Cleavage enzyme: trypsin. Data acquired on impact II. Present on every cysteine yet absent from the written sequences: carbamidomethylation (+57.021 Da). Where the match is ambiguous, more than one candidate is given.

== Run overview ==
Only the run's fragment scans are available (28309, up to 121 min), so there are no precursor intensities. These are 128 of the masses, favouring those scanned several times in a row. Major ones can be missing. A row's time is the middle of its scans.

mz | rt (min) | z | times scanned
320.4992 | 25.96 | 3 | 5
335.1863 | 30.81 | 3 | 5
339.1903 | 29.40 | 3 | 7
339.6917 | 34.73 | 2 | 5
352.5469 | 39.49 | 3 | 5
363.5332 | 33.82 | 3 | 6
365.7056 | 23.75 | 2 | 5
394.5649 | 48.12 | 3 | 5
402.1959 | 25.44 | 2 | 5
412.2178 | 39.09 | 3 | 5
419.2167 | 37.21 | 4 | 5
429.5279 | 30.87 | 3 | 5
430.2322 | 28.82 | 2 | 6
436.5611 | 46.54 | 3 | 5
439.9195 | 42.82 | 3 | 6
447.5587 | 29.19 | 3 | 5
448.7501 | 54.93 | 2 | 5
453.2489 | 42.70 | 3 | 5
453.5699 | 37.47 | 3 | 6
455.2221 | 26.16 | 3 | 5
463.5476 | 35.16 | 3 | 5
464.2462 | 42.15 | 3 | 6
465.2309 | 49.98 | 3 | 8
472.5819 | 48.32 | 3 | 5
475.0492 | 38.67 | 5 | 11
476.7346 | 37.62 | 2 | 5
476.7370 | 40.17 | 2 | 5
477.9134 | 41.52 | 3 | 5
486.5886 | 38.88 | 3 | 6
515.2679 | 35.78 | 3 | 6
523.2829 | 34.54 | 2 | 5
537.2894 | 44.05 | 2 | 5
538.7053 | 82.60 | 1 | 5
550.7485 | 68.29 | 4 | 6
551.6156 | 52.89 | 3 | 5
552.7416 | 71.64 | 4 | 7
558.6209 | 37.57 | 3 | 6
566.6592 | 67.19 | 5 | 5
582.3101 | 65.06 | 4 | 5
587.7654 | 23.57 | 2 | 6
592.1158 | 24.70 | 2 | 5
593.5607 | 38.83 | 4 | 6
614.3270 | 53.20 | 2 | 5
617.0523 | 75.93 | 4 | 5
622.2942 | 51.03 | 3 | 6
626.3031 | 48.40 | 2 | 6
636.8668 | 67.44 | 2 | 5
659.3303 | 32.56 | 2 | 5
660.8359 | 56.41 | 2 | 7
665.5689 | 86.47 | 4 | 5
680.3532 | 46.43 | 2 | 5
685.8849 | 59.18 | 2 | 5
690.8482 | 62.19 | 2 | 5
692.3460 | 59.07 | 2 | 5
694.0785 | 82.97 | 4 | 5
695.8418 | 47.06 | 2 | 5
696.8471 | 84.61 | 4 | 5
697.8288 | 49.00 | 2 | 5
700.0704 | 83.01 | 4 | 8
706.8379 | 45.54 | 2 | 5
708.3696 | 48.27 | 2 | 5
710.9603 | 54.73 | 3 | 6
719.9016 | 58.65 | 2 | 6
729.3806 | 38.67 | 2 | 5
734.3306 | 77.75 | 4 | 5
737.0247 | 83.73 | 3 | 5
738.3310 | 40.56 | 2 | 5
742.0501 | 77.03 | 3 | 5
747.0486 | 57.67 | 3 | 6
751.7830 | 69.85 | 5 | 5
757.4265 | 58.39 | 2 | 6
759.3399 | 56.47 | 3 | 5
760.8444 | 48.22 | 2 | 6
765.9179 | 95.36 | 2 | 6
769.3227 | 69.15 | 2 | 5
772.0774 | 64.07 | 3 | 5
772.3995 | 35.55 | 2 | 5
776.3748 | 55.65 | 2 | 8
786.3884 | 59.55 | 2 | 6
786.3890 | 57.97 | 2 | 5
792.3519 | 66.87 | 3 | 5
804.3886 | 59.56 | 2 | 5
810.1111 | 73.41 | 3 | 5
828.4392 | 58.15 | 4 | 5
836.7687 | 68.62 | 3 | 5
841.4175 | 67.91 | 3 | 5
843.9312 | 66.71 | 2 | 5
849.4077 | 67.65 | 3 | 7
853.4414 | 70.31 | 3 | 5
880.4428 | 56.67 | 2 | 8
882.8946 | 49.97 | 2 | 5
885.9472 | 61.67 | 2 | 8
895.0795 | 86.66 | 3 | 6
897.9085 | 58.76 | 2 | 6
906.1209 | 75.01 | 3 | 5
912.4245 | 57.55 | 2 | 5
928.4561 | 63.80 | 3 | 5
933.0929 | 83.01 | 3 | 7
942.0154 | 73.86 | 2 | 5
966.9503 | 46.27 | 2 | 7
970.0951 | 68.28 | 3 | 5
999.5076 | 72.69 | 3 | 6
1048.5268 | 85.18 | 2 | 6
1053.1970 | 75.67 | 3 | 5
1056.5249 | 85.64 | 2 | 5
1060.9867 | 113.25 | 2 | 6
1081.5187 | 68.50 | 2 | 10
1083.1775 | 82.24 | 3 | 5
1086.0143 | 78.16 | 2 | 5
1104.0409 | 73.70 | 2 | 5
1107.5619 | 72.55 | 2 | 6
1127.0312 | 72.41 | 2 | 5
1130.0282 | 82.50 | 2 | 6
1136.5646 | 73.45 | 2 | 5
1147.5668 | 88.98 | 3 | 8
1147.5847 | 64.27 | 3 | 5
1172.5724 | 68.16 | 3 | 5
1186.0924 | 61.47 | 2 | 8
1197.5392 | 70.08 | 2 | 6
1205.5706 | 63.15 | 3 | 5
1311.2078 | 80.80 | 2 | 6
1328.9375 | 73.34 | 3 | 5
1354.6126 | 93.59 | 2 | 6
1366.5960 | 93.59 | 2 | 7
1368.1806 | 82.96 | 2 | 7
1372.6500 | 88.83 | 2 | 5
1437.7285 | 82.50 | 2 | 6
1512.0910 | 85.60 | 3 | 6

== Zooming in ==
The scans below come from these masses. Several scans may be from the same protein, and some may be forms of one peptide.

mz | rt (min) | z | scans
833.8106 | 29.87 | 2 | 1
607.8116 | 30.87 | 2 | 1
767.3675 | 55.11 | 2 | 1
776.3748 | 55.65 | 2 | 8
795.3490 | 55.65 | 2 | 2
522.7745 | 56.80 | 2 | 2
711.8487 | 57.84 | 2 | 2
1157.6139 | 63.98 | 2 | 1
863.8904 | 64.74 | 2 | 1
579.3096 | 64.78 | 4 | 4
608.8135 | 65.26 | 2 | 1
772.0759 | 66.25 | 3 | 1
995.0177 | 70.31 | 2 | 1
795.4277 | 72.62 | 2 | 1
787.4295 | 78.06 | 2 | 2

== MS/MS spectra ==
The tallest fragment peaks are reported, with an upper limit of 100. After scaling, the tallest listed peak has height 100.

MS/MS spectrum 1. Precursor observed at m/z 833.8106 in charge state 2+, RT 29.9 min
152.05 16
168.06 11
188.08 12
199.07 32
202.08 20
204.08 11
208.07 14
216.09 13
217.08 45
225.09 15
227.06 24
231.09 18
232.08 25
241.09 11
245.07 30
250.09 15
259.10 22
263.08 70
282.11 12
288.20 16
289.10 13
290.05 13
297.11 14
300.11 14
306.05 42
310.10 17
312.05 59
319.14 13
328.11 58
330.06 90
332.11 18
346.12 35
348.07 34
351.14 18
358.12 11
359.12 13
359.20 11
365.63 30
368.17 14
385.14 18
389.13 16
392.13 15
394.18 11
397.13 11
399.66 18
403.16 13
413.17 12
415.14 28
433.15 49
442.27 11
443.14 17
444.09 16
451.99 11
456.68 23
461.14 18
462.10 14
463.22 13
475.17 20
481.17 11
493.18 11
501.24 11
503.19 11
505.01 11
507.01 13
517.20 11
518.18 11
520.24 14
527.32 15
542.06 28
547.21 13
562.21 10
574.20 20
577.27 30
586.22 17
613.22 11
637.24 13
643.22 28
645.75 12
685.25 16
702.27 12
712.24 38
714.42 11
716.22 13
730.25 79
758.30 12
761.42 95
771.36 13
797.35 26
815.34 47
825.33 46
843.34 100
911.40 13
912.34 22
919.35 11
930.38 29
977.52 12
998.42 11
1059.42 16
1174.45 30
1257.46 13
Suggested sequence: HSGSCNSISEDTEDE (firm, 99%)
Interpreted peaks: [(843.34, "b8"), (730.25, "b7"), (263.08, "y2"), (433.15, "int. SEDT"), (825.33, "b8-H2O"), (712.24, "b7-H2O"), (346.12, "int. EDT"), (365.63, "b7²⁺"), (245.07, "y2-H2O"), (1174.45, "b11"), (930.38, "b9"), (643.22, "b6"), (475.17, "y4-H2O"), (332.11, "int. SED"), (351.14, "b4-H2O"), (1059.42, "b10"), (225.09, "b2"), (392.13, "y3"), (1257.46, "b12-H2O"), (413.17, "b8-H2O²⁺"), (282.11, "b3"), (493.18, "y4"), (919.35, "y8-H2O")]

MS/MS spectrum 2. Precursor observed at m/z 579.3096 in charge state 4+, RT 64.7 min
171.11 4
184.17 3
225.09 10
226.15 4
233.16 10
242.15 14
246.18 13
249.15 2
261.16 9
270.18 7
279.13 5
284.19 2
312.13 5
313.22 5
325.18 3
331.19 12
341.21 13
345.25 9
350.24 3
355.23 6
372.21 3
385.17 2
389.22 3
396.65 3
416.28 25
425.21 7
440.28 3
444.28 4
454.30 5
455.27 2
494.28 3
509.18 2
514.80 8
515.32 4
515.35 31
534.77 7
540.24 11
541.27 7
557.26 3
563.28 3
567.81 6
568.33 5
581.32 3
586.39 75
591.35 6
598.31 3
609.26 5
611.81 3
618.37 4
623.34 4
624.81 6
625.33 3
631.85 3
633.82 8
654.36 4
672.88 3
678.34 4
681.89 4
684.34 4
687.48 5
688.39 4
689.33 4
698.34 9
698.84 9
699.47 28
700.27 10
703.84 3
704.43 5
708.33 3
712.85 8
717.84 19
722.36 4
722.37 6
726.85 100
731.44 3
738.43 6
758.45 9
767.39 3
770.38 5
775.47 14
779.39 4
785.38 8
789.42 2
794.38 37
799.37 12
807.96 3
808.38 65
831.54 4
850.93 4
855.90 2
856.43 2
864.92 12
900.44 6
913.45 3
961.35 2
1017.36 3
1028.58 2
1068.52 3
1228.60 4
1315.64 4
Suggested sequence: HSSLDCVLRPTEGYLAVAVVK (firm, 99%)
Interpreted peaks: [(726.85, "b13²⁺"), (586.39, "y6"), (808.38, "b14²⁺"), (515.35, "y5"), (699.47, "y7"), (416.28, "y4"), (717.84, "b13-H2O²⁺"), (246.18, "y2"), (799.37, "b14-H2O²⁺"), (864.92, "b15²⁺"), (540.24, "b5"), (225.09, "b2"), (700.27, "b6"), (345.25, "y3"), (758.45, "y14²⁺"), (698.84, "b12²⁺ isotope"), (698.34, "b12²⁺"), (633.82, "b11²⁺"), (270.18, "int. VAV"), (425.21, "b4"), (534.77, "b9²⁺"), (355.23, "int. LAVA"), (624.81, "b11-H2O²⁺"), (900.44, "b16²⁺"), (312.13, "b3"), (689.33, "b12-H2O²⁺"), (1068.52, "b9"), (350.24, "y7²⁺"), (284.19, "int. LAV"), (855.90, "b15-H2O²⁺"), (385.17, "int. PTEG")]

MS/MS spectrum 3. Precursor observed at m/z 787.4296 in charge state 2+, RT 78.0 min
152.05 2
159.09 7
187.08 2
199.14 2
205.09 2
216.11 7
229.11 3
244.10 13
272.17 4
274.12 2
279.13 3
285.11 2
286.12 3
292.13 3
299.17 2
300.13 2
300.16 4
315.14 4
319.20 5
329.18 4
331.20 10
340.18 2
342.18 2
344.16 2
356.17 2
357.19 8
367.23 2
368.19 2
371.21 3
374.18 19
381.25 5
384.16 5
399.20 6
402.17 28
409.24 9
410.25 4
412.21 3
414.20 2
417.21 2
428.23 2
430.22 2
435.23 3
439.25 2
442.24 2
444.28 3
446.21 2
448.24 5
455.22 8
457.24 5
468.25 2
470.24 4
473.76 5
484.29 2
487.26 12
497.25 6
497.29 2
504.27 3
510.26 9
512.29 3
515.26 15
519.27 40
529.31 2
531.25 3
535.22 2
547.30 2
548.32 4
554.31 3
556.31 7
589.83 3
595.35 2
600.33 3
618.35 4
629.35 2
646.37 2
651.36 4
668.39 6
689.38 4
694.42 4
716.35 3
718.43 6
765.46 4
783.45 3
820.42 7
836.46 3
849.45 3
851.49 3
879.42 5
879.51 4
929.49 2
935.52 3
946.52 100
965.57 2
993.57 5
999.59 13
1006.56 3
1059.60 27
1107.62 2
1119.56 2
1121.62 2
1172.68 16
Suggested sequence: SAGWIIPMGILRPY (firm, 99%)
Interpreted peaks: [(946.52, "y8"), (402.17, "b4"), (1059.60, "y9"), (374.18, "a4"), (1172.68, "y10"), (515.26, "b5"), (487.26, "a5"), (357.19, "int. GWI"), (497.25, "b5-H2O"), (399.20, "int. IPMG"), (668.39, "int. PMGILR"), (718.43, "y6"), (384.16, "b4-H2O"), (473.76, "y8²⁺"), (315.14, "int. AGW"), (548.32, "y4"), (512.29, "int. PMGIL"), (849.45, "y7"), (279.13, "y2"), (435.23, "y3"), (428.23, "int. AGWI"), (1121.62, "b11-H2O"), (342.18, "int. IPM"), (929.49, "y8-NH3")]

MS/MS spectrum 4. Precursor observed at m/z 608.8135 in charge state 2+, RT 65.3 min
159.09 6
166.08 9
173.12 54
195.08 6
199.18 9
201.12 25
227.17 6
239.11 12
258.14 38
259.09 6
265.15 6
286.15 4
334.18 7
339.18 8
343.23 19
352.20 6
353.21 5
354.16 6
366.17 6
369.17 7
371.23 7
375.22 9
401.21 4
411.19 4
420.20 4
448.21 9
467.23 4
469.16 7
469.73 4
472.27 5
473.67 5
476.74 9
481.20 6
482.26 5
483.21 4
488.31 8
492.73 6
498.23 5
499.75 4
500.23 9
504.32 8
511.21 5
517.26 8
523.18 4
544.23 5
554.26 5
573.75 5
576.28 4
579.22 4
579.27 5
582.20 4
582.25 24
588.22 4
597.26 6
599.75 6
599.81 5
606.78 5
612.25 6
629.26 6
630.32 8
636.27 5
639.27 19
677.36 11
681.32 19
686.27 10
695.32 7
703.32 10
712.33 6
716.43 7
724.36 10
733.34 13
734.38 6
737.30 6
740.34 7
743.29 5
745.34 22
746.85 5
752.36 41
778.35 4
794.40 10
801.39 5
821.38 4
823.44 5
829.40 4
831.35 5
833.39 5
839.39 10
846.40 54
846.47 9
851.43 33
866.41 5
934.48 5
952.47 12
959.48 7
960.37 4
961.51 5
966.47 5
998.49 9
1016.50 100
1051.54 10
Suggested sequence: SLGLTDDHIVF (firm, 99%)
Interpreted peaks: [(1016.50, "y9"), (846.40, "y7"), (258.14, "b3"), (745.34, "y6"), (343.23, "a4"), (952.47, "b9"), (839.39, "b8"), (1051.54, "b10"), (476.74, "b9²⁺"), (998.49, "y9-H2O"), (630.32, "y5"), (517.26, "b10-H2O²⁺"), (371.23, "b4"), (469.16, "int. TDDH"), (959.48, "y8"), (481.20, "int. DDHI"), (265.15, "y2"), (599.81, "precursor-H2O²⁺"), (472.27, "b5"), (821.38, "b8-H2O"), (411.19, "b8-H2O²⁺"), (420.20, "b8²⁺"), (499.75, "y9-H2O²⁺")]

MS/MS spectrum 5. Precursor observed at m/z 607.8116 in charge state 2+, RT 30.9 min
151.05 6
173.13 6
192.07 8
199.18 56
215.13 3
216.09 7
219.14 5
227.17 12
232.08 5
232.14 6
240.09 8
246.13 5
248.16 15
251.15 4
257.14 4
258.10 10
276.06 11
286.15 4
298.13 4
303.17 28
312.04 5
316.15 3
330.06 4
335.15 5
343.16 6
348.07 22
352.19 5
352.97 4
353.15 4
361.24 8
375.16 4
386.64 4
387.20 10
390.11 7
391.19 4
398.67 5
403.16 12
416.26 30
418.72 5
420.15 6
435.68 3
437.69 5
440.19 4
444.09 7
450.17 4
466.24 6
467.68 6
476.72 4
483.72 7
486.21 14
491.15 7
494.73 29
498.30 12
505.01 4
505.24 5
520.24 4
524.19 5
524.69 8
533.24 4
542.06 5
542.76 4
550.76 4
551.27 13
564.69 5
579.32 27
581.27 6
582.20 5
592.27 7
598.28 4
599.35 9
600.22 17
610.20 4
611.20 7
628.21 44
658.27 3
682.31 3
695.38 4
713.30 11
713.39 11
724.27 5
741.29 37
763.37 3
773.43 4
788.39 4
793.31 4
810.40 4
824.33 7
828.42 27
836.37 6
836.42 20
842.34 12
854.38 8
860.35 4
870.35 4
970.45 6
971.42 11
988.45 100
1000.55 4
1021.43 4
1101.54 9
Suggested sequence: LICDNTHITK (firm, 99%)
Interpreted peaks: [(988.45, "y8"), (494.73, "y8²⁺"), (828.42, "y7"), (248.16, "y2"), (486.21, "y8-NH3²⁺"), (551.27, "y9²⁺"), (227.17, "b2"), (498.30, "y4"), (713.39, "y6"), (971.42, "y8-NH3"), (387.20, "b3"), (599.35, "y5"), (1101.54, "y9"), (854.38, "b7"), (361.24, "y3"), (491.15, "int. CDNT"), (390.11, "int. CDN"), (466.24, "int. NTHI"), (970.45, "y8-H2O"), (836.37, "b7-H2O"), (542.76, "y9-NH3²⁺"), (810.40, "y7-H2O"), (695.38, "y6-H2O")]

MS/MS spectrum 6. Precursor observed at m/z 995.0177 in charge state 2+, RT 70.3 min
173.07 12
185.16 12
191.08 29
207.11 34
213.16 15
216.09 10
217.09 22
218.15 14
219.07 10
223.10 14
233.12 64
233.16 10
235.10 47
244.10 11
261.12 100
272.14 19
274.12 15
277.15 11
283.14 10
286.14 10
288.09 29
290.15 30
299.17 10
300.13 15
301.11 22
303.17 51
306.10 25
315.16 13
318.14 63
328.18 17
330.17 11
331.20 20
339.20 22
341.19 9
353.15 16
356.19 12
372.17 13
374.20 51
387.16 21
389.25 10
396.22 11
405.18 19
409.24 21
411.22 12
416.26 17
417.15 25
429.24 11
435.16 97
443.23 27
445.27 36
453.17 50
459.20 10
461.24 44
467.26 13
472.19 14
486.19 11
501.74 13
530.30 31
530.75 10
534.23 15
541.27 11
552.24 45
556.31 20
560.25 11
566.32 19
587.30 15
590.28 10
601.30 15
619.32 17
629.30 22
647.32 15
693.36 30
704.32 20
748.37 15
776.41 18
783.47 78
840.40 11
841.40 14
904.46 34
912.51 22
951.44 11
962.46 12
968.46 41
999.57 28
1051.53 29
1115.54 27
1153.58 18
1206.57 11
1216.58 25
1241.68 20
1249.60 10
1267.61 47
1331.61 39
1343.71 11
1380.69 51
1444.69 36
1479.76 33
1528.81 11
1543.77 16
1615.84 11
Suggested sequence: PYLSWTESLEPLQGAVAK (good, 90%)
Interpreted peaks: [(261.12, "b2"), (783.47, "y8"), (233.12, "a2"), (374.20, "b3"), (461.24, "b4"), (445.27, "y5"), (443.23, "b4-H2O"), (629.30, "b5-H2O"), (912.51, "y9"), (1241.68, "y12"), (556.31, "y6-NH3"), (619.32, "a5"), (748.37, "b6"), (647.32, "b5"), (467.26, "int. PLQGA"), (356.19, "b3-H2O"), (1615.84, "y15"), (1206.57, "b10"), (330.17, "int. ESL"), (1528.81, "y14"), (459.20, "int. ESLE")]

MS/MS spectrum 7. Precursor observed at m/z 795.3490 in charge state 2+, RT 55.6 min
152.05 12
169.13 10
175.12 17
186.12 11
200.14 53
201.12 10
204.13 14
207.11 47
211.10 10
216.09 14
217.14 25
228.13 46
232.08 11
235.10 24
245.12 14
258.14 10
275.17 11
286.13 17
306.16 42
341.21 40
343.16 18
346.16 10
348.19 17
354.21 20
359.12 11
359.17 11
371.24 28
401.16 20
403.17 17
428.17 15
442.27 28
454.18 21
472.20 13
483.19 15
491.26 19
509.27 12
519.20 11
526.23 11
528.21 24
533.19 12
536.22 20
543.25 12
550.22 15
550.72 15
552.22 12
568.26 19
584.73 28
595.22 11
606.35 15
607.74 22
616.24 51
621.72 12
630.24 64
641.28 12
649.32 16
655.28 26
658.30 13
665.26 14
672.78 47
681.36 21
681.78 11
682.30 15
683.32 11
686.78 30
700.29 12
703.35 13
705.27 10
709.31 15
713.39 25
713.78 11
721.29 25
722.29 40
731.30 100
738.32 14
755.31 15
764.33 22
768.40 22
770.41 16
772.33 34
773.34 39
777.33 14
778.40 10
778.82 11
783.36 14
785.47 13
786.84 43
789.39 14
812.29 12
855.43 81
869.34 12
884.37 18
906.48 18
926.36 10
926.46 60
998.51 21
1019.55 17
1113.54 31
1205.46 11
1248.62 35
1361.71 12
Suggested sequence: NLLFNDNTECLAK with a calcium ion in place of two protons (+37.947 Da) (unlocalised) (tentative, 40%)
Interpreted peaks: [(200.14, "a2"), (616.24, "y10-H2O²⁺"), (672.78, "y11-H2O²⁺"), (228.13, "b2"), (341.21, "b3"), (491.26, "y4"), (738.32, "y12²⁺"), (869.34, "b7"), (681.78, "y11²⁺"), (211.10, "b2-NH3"), (201.12, "y2-NH3")]

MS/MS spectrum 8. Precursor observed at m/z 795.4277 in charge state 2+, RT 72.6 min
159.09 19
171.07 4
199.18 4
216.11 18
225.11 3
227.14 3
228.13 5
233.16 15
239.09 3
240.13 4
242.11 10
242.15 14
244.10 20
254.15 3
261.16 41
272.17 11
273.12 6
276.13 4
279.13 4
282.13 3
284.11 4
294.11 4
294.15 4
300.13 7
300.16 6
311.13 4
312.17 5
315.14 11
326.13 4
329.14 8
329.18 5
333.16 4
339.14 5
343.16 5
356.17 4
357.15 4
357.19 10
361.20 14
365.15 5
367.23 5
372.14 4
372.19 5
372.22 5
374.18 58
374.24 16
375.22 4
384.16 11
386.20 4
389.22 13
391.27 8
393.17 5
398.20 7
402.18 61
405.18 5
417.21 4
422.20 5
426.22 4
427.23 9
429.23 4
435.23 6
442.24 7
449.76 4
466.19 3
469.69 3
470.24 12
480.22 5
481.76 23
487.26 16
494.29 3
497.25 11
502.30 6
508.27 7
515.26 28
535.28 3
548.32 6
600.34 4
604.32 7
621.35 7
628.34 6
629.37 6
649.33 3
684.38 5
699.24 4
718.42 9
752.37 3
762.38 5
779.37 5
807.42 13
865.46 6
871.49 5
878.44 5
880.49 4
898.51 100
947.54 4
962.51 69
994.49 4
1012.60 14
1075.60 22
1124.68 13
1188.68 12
Against scan 3, this peptide measures about 16.00 Da heavier. Shared peaks include scan 3's b4, b5, y3, y4 and y6. Shifted by that mass, divided by the ion's charge: scan 3's y7 to 865.46, y8 to 962.51, y8²⁺ to 481.76, y9 to 1075.60, y10 to 1188.68.
Suggested sequence: SAGWIIPM(ox)GILRPY (firm, 99%)
Interpreted peaks: [(898.51, "y8-CH4SO"), (962.51, "y8"), (402.18, "b4"), (374.18, "a4"), (515.26, "b5"), (481.76, "y8²⁺"), (1075.60, "y9"), (487.26, "a5"), (1124.68, "y10-CH4SO"), (1188.68, "y10"), (497.25, "b5-H2O"), (357.19, "int. GWI"), (718.42, "y6"), (435.23, "y3"), (865.46, "y7"), (548.32, "y4"), (628.34, "b6"), (449.76, "y8-CH4SO²⁺")]

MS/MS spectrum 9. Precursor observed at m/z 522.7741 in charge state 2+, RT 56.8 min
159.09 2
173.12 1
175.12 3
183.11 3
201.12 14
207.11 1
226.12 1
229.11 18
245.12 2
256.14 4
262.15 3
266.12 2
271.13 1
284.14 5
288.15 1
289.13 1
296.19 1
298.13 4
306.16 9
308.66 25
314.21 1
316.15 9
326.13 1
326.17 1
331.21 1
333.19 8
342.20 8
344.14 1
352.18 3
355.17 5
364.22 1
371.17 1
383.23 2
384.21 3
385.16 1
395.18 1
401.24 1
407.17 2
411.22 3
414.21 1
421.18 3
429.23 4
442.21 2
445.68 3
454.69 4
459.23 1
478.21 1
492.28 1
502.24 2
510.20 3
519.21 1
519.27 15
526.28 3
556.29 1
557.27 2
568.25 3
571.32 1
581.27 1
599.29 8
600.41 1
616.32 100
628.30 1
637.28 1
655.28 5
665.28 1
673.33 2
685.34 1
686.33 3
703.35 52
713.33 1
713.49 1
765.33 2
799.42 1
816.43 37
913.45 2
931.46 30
Suggested sequence: LDLSPWASR (firm, 99%)
Interpreted peaks: [(616.32, "y5"), (703.35, "y6"), (816.43, "y7"), (931.46, "y8"), (308.66, "y5²⁺"), (229.11, "b2"), (519.27, "y4"), (201.12, "a2"), (316.15, "int. DLS"), (333.19, "y3"), (599.29, "y5-NH3"), (342.20, "b3"), (284.14, "int. PW"), (355.17, "int. PWA"), (429.23, "b4"), (411.22, "b4-H2O"), (526.28, "b5"), (686.33, "y6-NH3"), (352.18, "y6²⁺"), (262.15, "y2"), (442.21, "int. SPWA"), (913.45, "y8-H2O"), (502.24, "y4-NH3"), (371.17, "int. SPW"), (799.42, "y7-NH3"), (314.21, "a3"), (685.34, "y6-H2O"), (401.24, "a4")]

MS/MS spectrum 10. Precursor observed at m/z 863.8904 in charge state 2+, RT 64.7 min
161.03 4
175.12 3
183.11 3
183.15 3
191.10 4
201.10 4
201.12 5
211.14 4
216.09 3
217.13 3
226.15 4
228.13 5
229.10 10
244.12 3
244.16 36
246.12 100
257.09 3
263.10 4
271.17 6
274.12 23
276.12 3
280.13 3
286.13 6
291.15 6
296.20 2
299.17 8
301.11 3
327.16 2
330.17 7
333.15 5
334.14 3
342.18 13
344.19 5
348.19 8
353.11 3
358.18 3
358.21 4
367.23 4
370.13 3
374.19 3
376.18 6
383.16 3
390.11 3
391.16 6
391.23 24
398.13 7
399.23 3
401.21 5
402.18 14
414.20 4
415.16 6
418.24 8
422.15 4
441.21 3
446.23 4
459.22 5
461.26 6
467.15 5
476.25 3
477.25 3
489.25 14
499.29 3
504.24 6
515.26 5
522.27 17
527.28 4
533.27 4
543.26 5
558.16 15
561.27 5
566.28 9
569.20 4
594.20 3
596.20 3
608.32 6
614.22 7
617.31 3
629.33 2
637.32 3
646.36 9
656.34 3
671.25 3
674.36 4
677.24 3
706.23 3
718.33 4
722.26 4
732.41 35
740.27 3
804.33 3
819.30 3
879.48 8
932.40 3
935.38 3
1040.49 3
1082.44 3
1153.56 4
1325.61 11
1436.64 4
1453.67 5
Suggested sequence: CIQGDNCFPIMFPK (firm, 99%)
Interpreted peaks: [(246.12, "a2"), (244.16, "y2"), (732.41, "y6"), (391.23, "y3"), (274.12, "b2"), (522.27, "y4"), (402.18, "b3"), (489.25, "int. FPIM"), (342.18, "int. PIM"), (1325.61, "y11"), (299.17, "int. IQG"), (879.48, "y7"), (415.16, "int. QGDN"), (1453.67, "y12"), (414.20, "int. IQGD"), (718.33, "y12-H2O²⁺"), (422.15, "int. NCF"), (1436.64, "y12-NH3"), (1153.56, "y9"), (301.11, "int. QGD"), (390.11, "int. DNC"), (671.25, "b6-NH3"), (374.19, "a3")]

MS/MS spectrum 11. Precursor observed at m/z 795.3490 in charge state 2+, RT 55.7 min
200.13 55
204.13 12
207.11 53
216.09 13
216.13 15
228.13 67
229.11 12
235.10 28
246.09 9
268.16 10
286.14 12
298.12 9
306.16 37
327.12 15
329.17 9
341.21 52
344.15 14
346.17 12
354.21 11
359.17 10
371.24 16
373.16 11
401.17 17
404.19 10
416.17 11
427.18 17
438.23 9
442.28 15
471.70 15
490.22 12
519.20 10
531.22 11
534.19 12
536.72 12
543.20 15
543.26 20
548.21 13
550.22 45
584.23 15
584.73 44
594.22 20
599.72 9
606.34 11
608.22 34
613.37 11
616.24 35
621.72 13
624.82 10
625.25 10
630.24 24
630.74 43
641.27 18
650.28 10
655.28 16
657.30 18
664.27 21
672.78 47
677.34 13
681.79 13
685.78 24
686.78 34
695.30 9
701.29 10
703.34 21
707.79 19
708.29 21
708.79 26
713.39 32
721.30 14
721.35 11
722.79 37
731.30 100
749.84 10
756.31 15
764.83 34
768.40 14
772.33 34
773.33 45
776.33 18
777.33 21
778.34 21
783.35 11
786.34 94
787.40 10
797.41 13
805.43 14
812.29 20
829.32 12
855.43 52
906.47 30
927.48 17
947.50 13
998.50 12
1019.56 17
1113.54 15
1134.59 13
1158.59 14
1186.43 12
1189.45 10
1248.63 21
Suggested sequence: unidentified

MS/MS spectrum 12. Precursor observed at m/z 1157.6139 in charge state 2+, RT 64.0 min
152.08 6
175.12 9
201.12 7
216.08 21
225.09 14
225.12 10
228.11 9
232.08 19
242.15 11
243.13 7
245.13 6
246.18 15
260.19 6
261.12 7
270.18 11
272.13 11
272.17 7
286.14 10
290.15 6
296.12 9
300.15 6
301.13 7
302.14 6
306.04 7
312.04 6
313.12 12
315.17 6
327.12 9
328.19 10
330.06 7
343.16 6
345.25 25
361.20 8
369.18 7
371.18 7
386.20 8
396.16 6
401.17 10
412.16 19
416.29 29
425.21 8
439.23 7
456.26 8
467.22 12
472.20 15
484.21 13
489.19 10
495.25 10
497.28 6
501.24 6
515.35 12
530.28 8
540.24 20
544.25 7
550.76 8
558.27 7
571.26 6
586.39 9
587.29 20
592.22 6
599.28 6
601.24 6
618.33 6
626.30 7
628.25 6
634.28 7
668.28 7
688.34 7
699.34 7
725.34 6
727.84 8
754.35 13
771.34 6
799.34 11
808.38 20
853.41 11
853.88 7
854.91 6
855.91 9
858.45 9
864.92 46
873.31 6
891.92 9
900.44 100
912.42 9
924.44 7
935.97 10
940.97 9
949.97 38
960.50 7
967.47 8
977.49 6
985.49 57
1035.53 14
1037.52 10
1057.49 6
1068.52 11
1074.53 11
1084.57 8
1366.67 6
The same neutral mass as scan 2, at another charge. Shared peaks include that scan's b14²⁺, b15²⁺, b16²⁺, y2, y3, y4, y5 and y6.
Suggested sequence: HSSLDCVLRPTEGYLAVAVVK (firm, 99%)
Interpreted peaks: [(900.44, "b16²⁺"), (985.49, "b18²⁺"), (864.92, "b15²⁺"), (949.97, "b17²⁺"), (416.29, "y4"), (345.25, "y3"), (808.38, "b14²⁺"), (540.24, "b5"), (246.18, "y2"), (225.09, "b2"), (515.35, "y5"), (270.18, "int. VAV"), (1068.52, "b9"), (799.34, "b7"), (891.92, "b16-NH3²⁺"), (586.39, "y6"), (940.97, "b17-H2O²⁺"), (855.91, "b15-H2O²⁺"), (912.42, "b8"), (1084.57, "b20²⁺"), (425.21, "b4")]

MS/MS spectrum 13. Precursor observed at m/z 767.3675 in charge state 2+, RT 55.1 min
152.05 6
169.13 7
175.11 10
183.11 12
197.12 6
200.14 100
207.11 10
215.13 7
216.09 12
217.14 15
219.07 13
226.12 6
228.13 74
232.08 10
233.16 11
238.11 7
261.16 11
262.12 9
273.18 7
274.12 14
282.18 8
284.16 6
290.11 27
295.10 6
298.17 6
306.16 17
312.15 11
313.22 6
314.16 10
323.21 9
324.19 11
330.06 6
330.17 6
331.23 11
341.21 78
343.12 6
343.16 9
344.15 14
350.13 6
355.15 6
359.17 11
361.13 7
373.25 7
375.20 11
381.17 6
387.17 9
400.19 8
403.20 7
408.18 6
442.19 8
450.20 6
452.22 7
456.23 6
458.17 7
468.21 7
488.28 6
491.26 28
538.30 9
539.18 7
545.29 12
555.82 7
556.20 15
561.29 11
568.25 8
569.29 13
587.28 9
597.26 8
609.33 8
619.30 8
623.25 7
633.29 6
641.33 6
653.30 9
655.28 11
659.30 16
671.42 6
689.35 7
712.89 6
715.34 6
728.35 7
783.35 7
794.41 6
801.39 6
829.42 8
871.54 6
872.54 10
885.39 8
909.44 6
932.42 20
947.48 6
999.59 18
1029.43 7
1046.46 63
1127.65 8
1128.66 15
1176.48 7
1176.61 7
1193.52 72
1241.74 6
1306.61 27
Suggested sequence: NLLFND(-h2o)NTECLAK (tentative, 55%); NLLFNDNT(-h2o)ECLAK (speculative, 25%); NLLFNDNTE(-h2o)CLAK (speculative, 5%)
The fragments leave the site open.
Interpreted peaks for the first candidate: [(200.14, "a2"), (341.21, "b3"), (228.13, "b2"), (1193.52, "y10"), (1046.46, "y9"), (491.26, "y4"), (1306.61, "y11"), (932.42, "y8"), (261.16, "int. LF"), (375.20, "int. LFN"), (324.19, "b3-NH3"), (331.23, "y3"), (262.12, "int. FN"), (323.21, "b3-H2O"), (597.26, "y10²⁺"), (1176.48, "y10-NH3"), (1029.43, "y9-NH3"), (313.22, "a3")]

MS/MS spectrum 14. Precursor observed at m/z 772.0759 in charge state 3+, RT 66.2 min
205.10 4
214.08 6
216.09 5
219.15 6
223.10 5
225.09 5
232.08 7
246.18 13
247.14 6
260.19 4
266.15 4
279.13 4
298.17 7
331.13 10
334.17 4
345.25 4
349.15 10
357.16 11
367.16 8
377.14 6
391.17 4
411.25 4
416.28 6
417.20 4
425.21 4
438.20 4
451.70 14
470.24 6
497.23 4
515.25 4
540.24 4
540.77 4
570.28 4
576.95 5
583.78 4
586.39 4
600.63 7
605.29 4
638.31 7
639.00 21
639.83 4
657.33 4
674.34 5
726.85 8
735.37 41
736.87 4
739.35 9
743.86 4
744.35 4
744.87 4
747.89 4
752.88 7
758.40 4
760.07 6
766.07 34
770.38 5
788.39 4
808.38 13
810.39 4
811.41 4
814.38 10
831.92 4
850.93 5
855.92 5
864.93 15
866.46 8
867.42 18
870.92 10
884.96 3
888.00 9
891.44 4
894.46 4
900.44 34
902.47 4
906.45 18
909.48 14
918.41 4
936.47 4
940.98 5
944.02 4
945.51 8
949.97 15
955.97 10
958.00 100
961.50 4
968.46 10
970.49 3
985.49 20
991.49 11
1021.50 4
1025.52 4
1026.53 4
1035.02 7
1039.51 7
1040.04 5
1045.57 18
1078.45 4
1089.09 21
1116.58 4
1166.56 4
Same neutral mass as scan 2, in a different charge state, but 2 min later. Shared peaks include scan 2's b13²⁺, b14²⁺, b15²⁺, b16²⁺, y2, y3, y4 and y6.
Suggested sequence: HSSLDCVLRPTEGYLAVAVVK (firm, 99%)
Interpreted peaks: [(900.44, "b16²⁺"), (766.07, "precursor-H2O³⁺"), (1089.09, "y20²⁺"), (985.49, "b18²⁺"), (1045.57, "y19²⁺"), (864.93, "b15²⁺"), (949.97, "b17²⁺"), (246.18, "y2"), (808.38, "b14²⁺"), (888.00, "y16²⁺"), (945.51, "y17²⁺"), (726.85, "b13²⁺"), (1035.02, "b19²⁺"), (416.28, "y4"), (225.09, "b2"), (940.98, "b17-H2O²⁺"), (855.92, "b15-H2O²⁺"), (345.25, "y3"), (1026.53, "b19-NH3²⁺"), (391.17, "b7-H2O²⁺"), (586.39, "y6"), (540.24, "b5"), (891.44, "b16-H2O²⁺")]

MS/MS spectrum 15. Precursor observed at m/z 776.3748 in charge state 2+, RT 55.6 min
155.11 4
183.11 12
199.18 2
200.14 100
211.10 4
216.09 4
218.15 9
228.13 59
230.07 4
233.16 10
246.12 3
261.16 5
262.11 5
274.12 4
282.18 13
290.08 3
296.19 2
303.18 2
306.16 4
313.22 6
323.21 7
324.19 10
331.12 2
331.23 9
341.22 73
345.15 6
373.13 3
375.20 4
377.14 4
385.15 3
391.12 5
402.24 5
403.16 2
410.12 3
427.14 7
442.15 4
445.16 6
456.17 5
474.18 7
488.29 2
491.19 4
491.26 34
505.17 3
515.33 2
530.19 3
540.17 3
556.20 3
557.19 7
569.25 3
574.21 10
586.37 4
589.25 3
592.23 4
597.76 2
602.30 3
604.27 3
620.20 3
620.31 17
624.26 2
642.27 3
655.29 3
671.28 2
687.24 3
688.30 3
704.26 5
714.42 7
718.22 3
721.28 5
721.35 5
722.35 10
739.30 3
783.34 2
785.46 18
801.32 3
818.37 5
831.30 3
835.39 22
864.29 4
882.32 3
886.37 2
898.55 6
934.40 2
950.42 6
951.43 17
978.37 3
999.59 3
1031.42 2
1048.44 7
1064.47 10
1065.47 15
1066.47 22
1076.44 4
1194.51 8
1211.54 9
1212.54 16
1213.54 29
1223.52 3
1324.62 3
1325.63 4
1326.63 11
Suggested sequence: NLLFNDNTECLAK (firm, 99%)
Interpreted peaks: [(341.22, "b3"), (228.13, "b2"), (491.26, "y4"), (835.39, "y7"), (620.31, "y5"), (324.19, "b3-NH3"), (1064.47, "y9"), (331.23, "y3"), (1211.54, "y10"), (218.15, "y2"), (1194.51, "y10-NH3"), (323.21, "b3-H2O"), (445.16, "int. NDNT"), (950.42, "y8"), (313.22, "a3"), (721.35, "y6"), (818.37, "y7-NH3"), (391.12, "int. TEC"), (377.14, "int. FND"), (1325.63, "y11 isotope"), (375.20, "int. LFN"), (211.10, "b2-NH3"), (491.19, "int. FNDN"), (505.17, "int. NTEC"), (602.30, "y5-H2O"), (1324.62, "y11"), (597.76, "y10-NH3²⁺"), (331.12, "int. DNT"), (488.29, "b4")]

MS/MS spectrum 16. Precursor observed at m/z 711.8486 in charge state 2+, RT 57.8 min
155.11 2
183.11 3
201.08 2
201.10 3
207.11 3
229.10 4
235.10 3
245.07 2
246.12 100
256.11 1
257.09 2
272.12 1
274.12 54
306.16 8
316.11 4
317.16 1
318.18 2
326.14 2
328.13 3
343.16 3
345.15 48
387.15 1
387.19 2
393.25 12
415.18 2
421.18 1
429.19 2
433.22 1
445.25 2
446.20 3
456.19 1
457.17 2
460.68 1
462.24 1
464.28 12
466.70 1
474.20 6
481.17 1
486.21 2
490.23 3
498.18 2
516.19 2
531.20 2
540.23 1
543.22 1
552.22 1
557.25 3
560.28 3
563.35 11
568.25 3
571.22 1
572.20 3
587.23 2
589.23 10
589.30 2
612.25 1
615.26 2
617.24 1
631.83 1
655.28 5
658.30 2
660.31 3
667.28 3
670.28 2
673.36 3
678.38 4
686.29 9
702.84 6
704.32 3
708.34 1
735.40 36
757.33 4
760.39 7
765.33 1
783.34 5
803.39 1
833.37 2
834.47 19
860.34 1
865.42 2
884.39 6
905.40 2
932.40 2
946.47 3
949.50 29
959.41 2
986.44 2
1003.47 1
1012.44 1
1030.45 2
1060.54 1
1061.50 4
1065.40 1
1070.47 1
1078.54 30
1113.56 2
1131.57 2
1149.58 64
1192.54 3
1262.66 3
Suggested sequence: CLAEDVGDVAFVK (firm, 99%)
Interpreted peaks: [(246.12, "a2"), (1149.58, "y11"), (274.12, "b2"), (345.15, "b3"), (735.40, "y7"), (1078.54, "y10"), (949.50, "y9"), (834.47, "y8"), (464.28, "y4"), (393.25, "y3"), (563.35, "y5"), (589.23, "b5"), (474.20, "b4"), (702.84, "precursor-H2O²⁺"), (316.11, "int. AED"), (1061.50, "y10-NH3"), (678.38, "y6"), (446.20, "a4"), (1262.66, "y12"), (201.08, "int. AE"), (670.28, "b6-H2O"), (1030.45, "b10"), (1131.57, "y11-H2O"), (318.18, "int. VAF"), (415.18, "int. AEDV"), (959.41, "b9"), (387.15, "int. DVGD"), (860.34, "b8"), (1012.44, "b10-H2O"), (456.19, "b4-H2O"), (1060.54, "y10-H2O"), (631.83, "y12²⁺"), (571.22, "b5-H2O"), (317.16, "a3"), (256.11, "b2-H2O")]

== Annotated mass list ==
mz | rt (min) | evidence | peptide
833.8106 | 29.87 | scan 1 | HSGSCNSISEDTEDE
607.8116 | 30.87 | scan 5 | LICDNTHITK
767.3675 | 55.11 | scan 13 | NLLFND(-h2o)NTECLAK (site uncertain)
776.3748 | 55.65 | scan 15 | NLLFNDNTECLAK
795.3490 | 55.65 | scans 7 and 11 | NLLFNDNTECLAK plus a calcium ion in place of two protons (+37.947 Da), site not determined (only a guess)
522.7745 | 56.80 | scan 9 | LDLSPWASR
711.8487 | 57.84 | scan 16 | CLAEDVGDVAFVK
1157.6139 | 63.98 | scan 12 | HSSLDCVLRPTEGYLAVAVVK
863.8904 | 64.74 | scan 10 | CIQGDNCFPIMFPK
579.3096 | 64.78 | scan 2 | HSSLDCVLRPTEGYLAVAVVK
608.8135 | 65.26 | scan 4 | SLGLTDDHIVF
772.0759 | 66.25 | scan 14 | HSSLDCVLRPTEGYLAVAVVK
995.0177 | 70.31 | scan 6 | PYLSWTESLEPLQGAVAK
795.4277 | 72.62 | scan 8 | SAGWIIPM(ox)GILRPY
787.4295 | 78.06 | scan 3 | SAGWIIPMGILRPY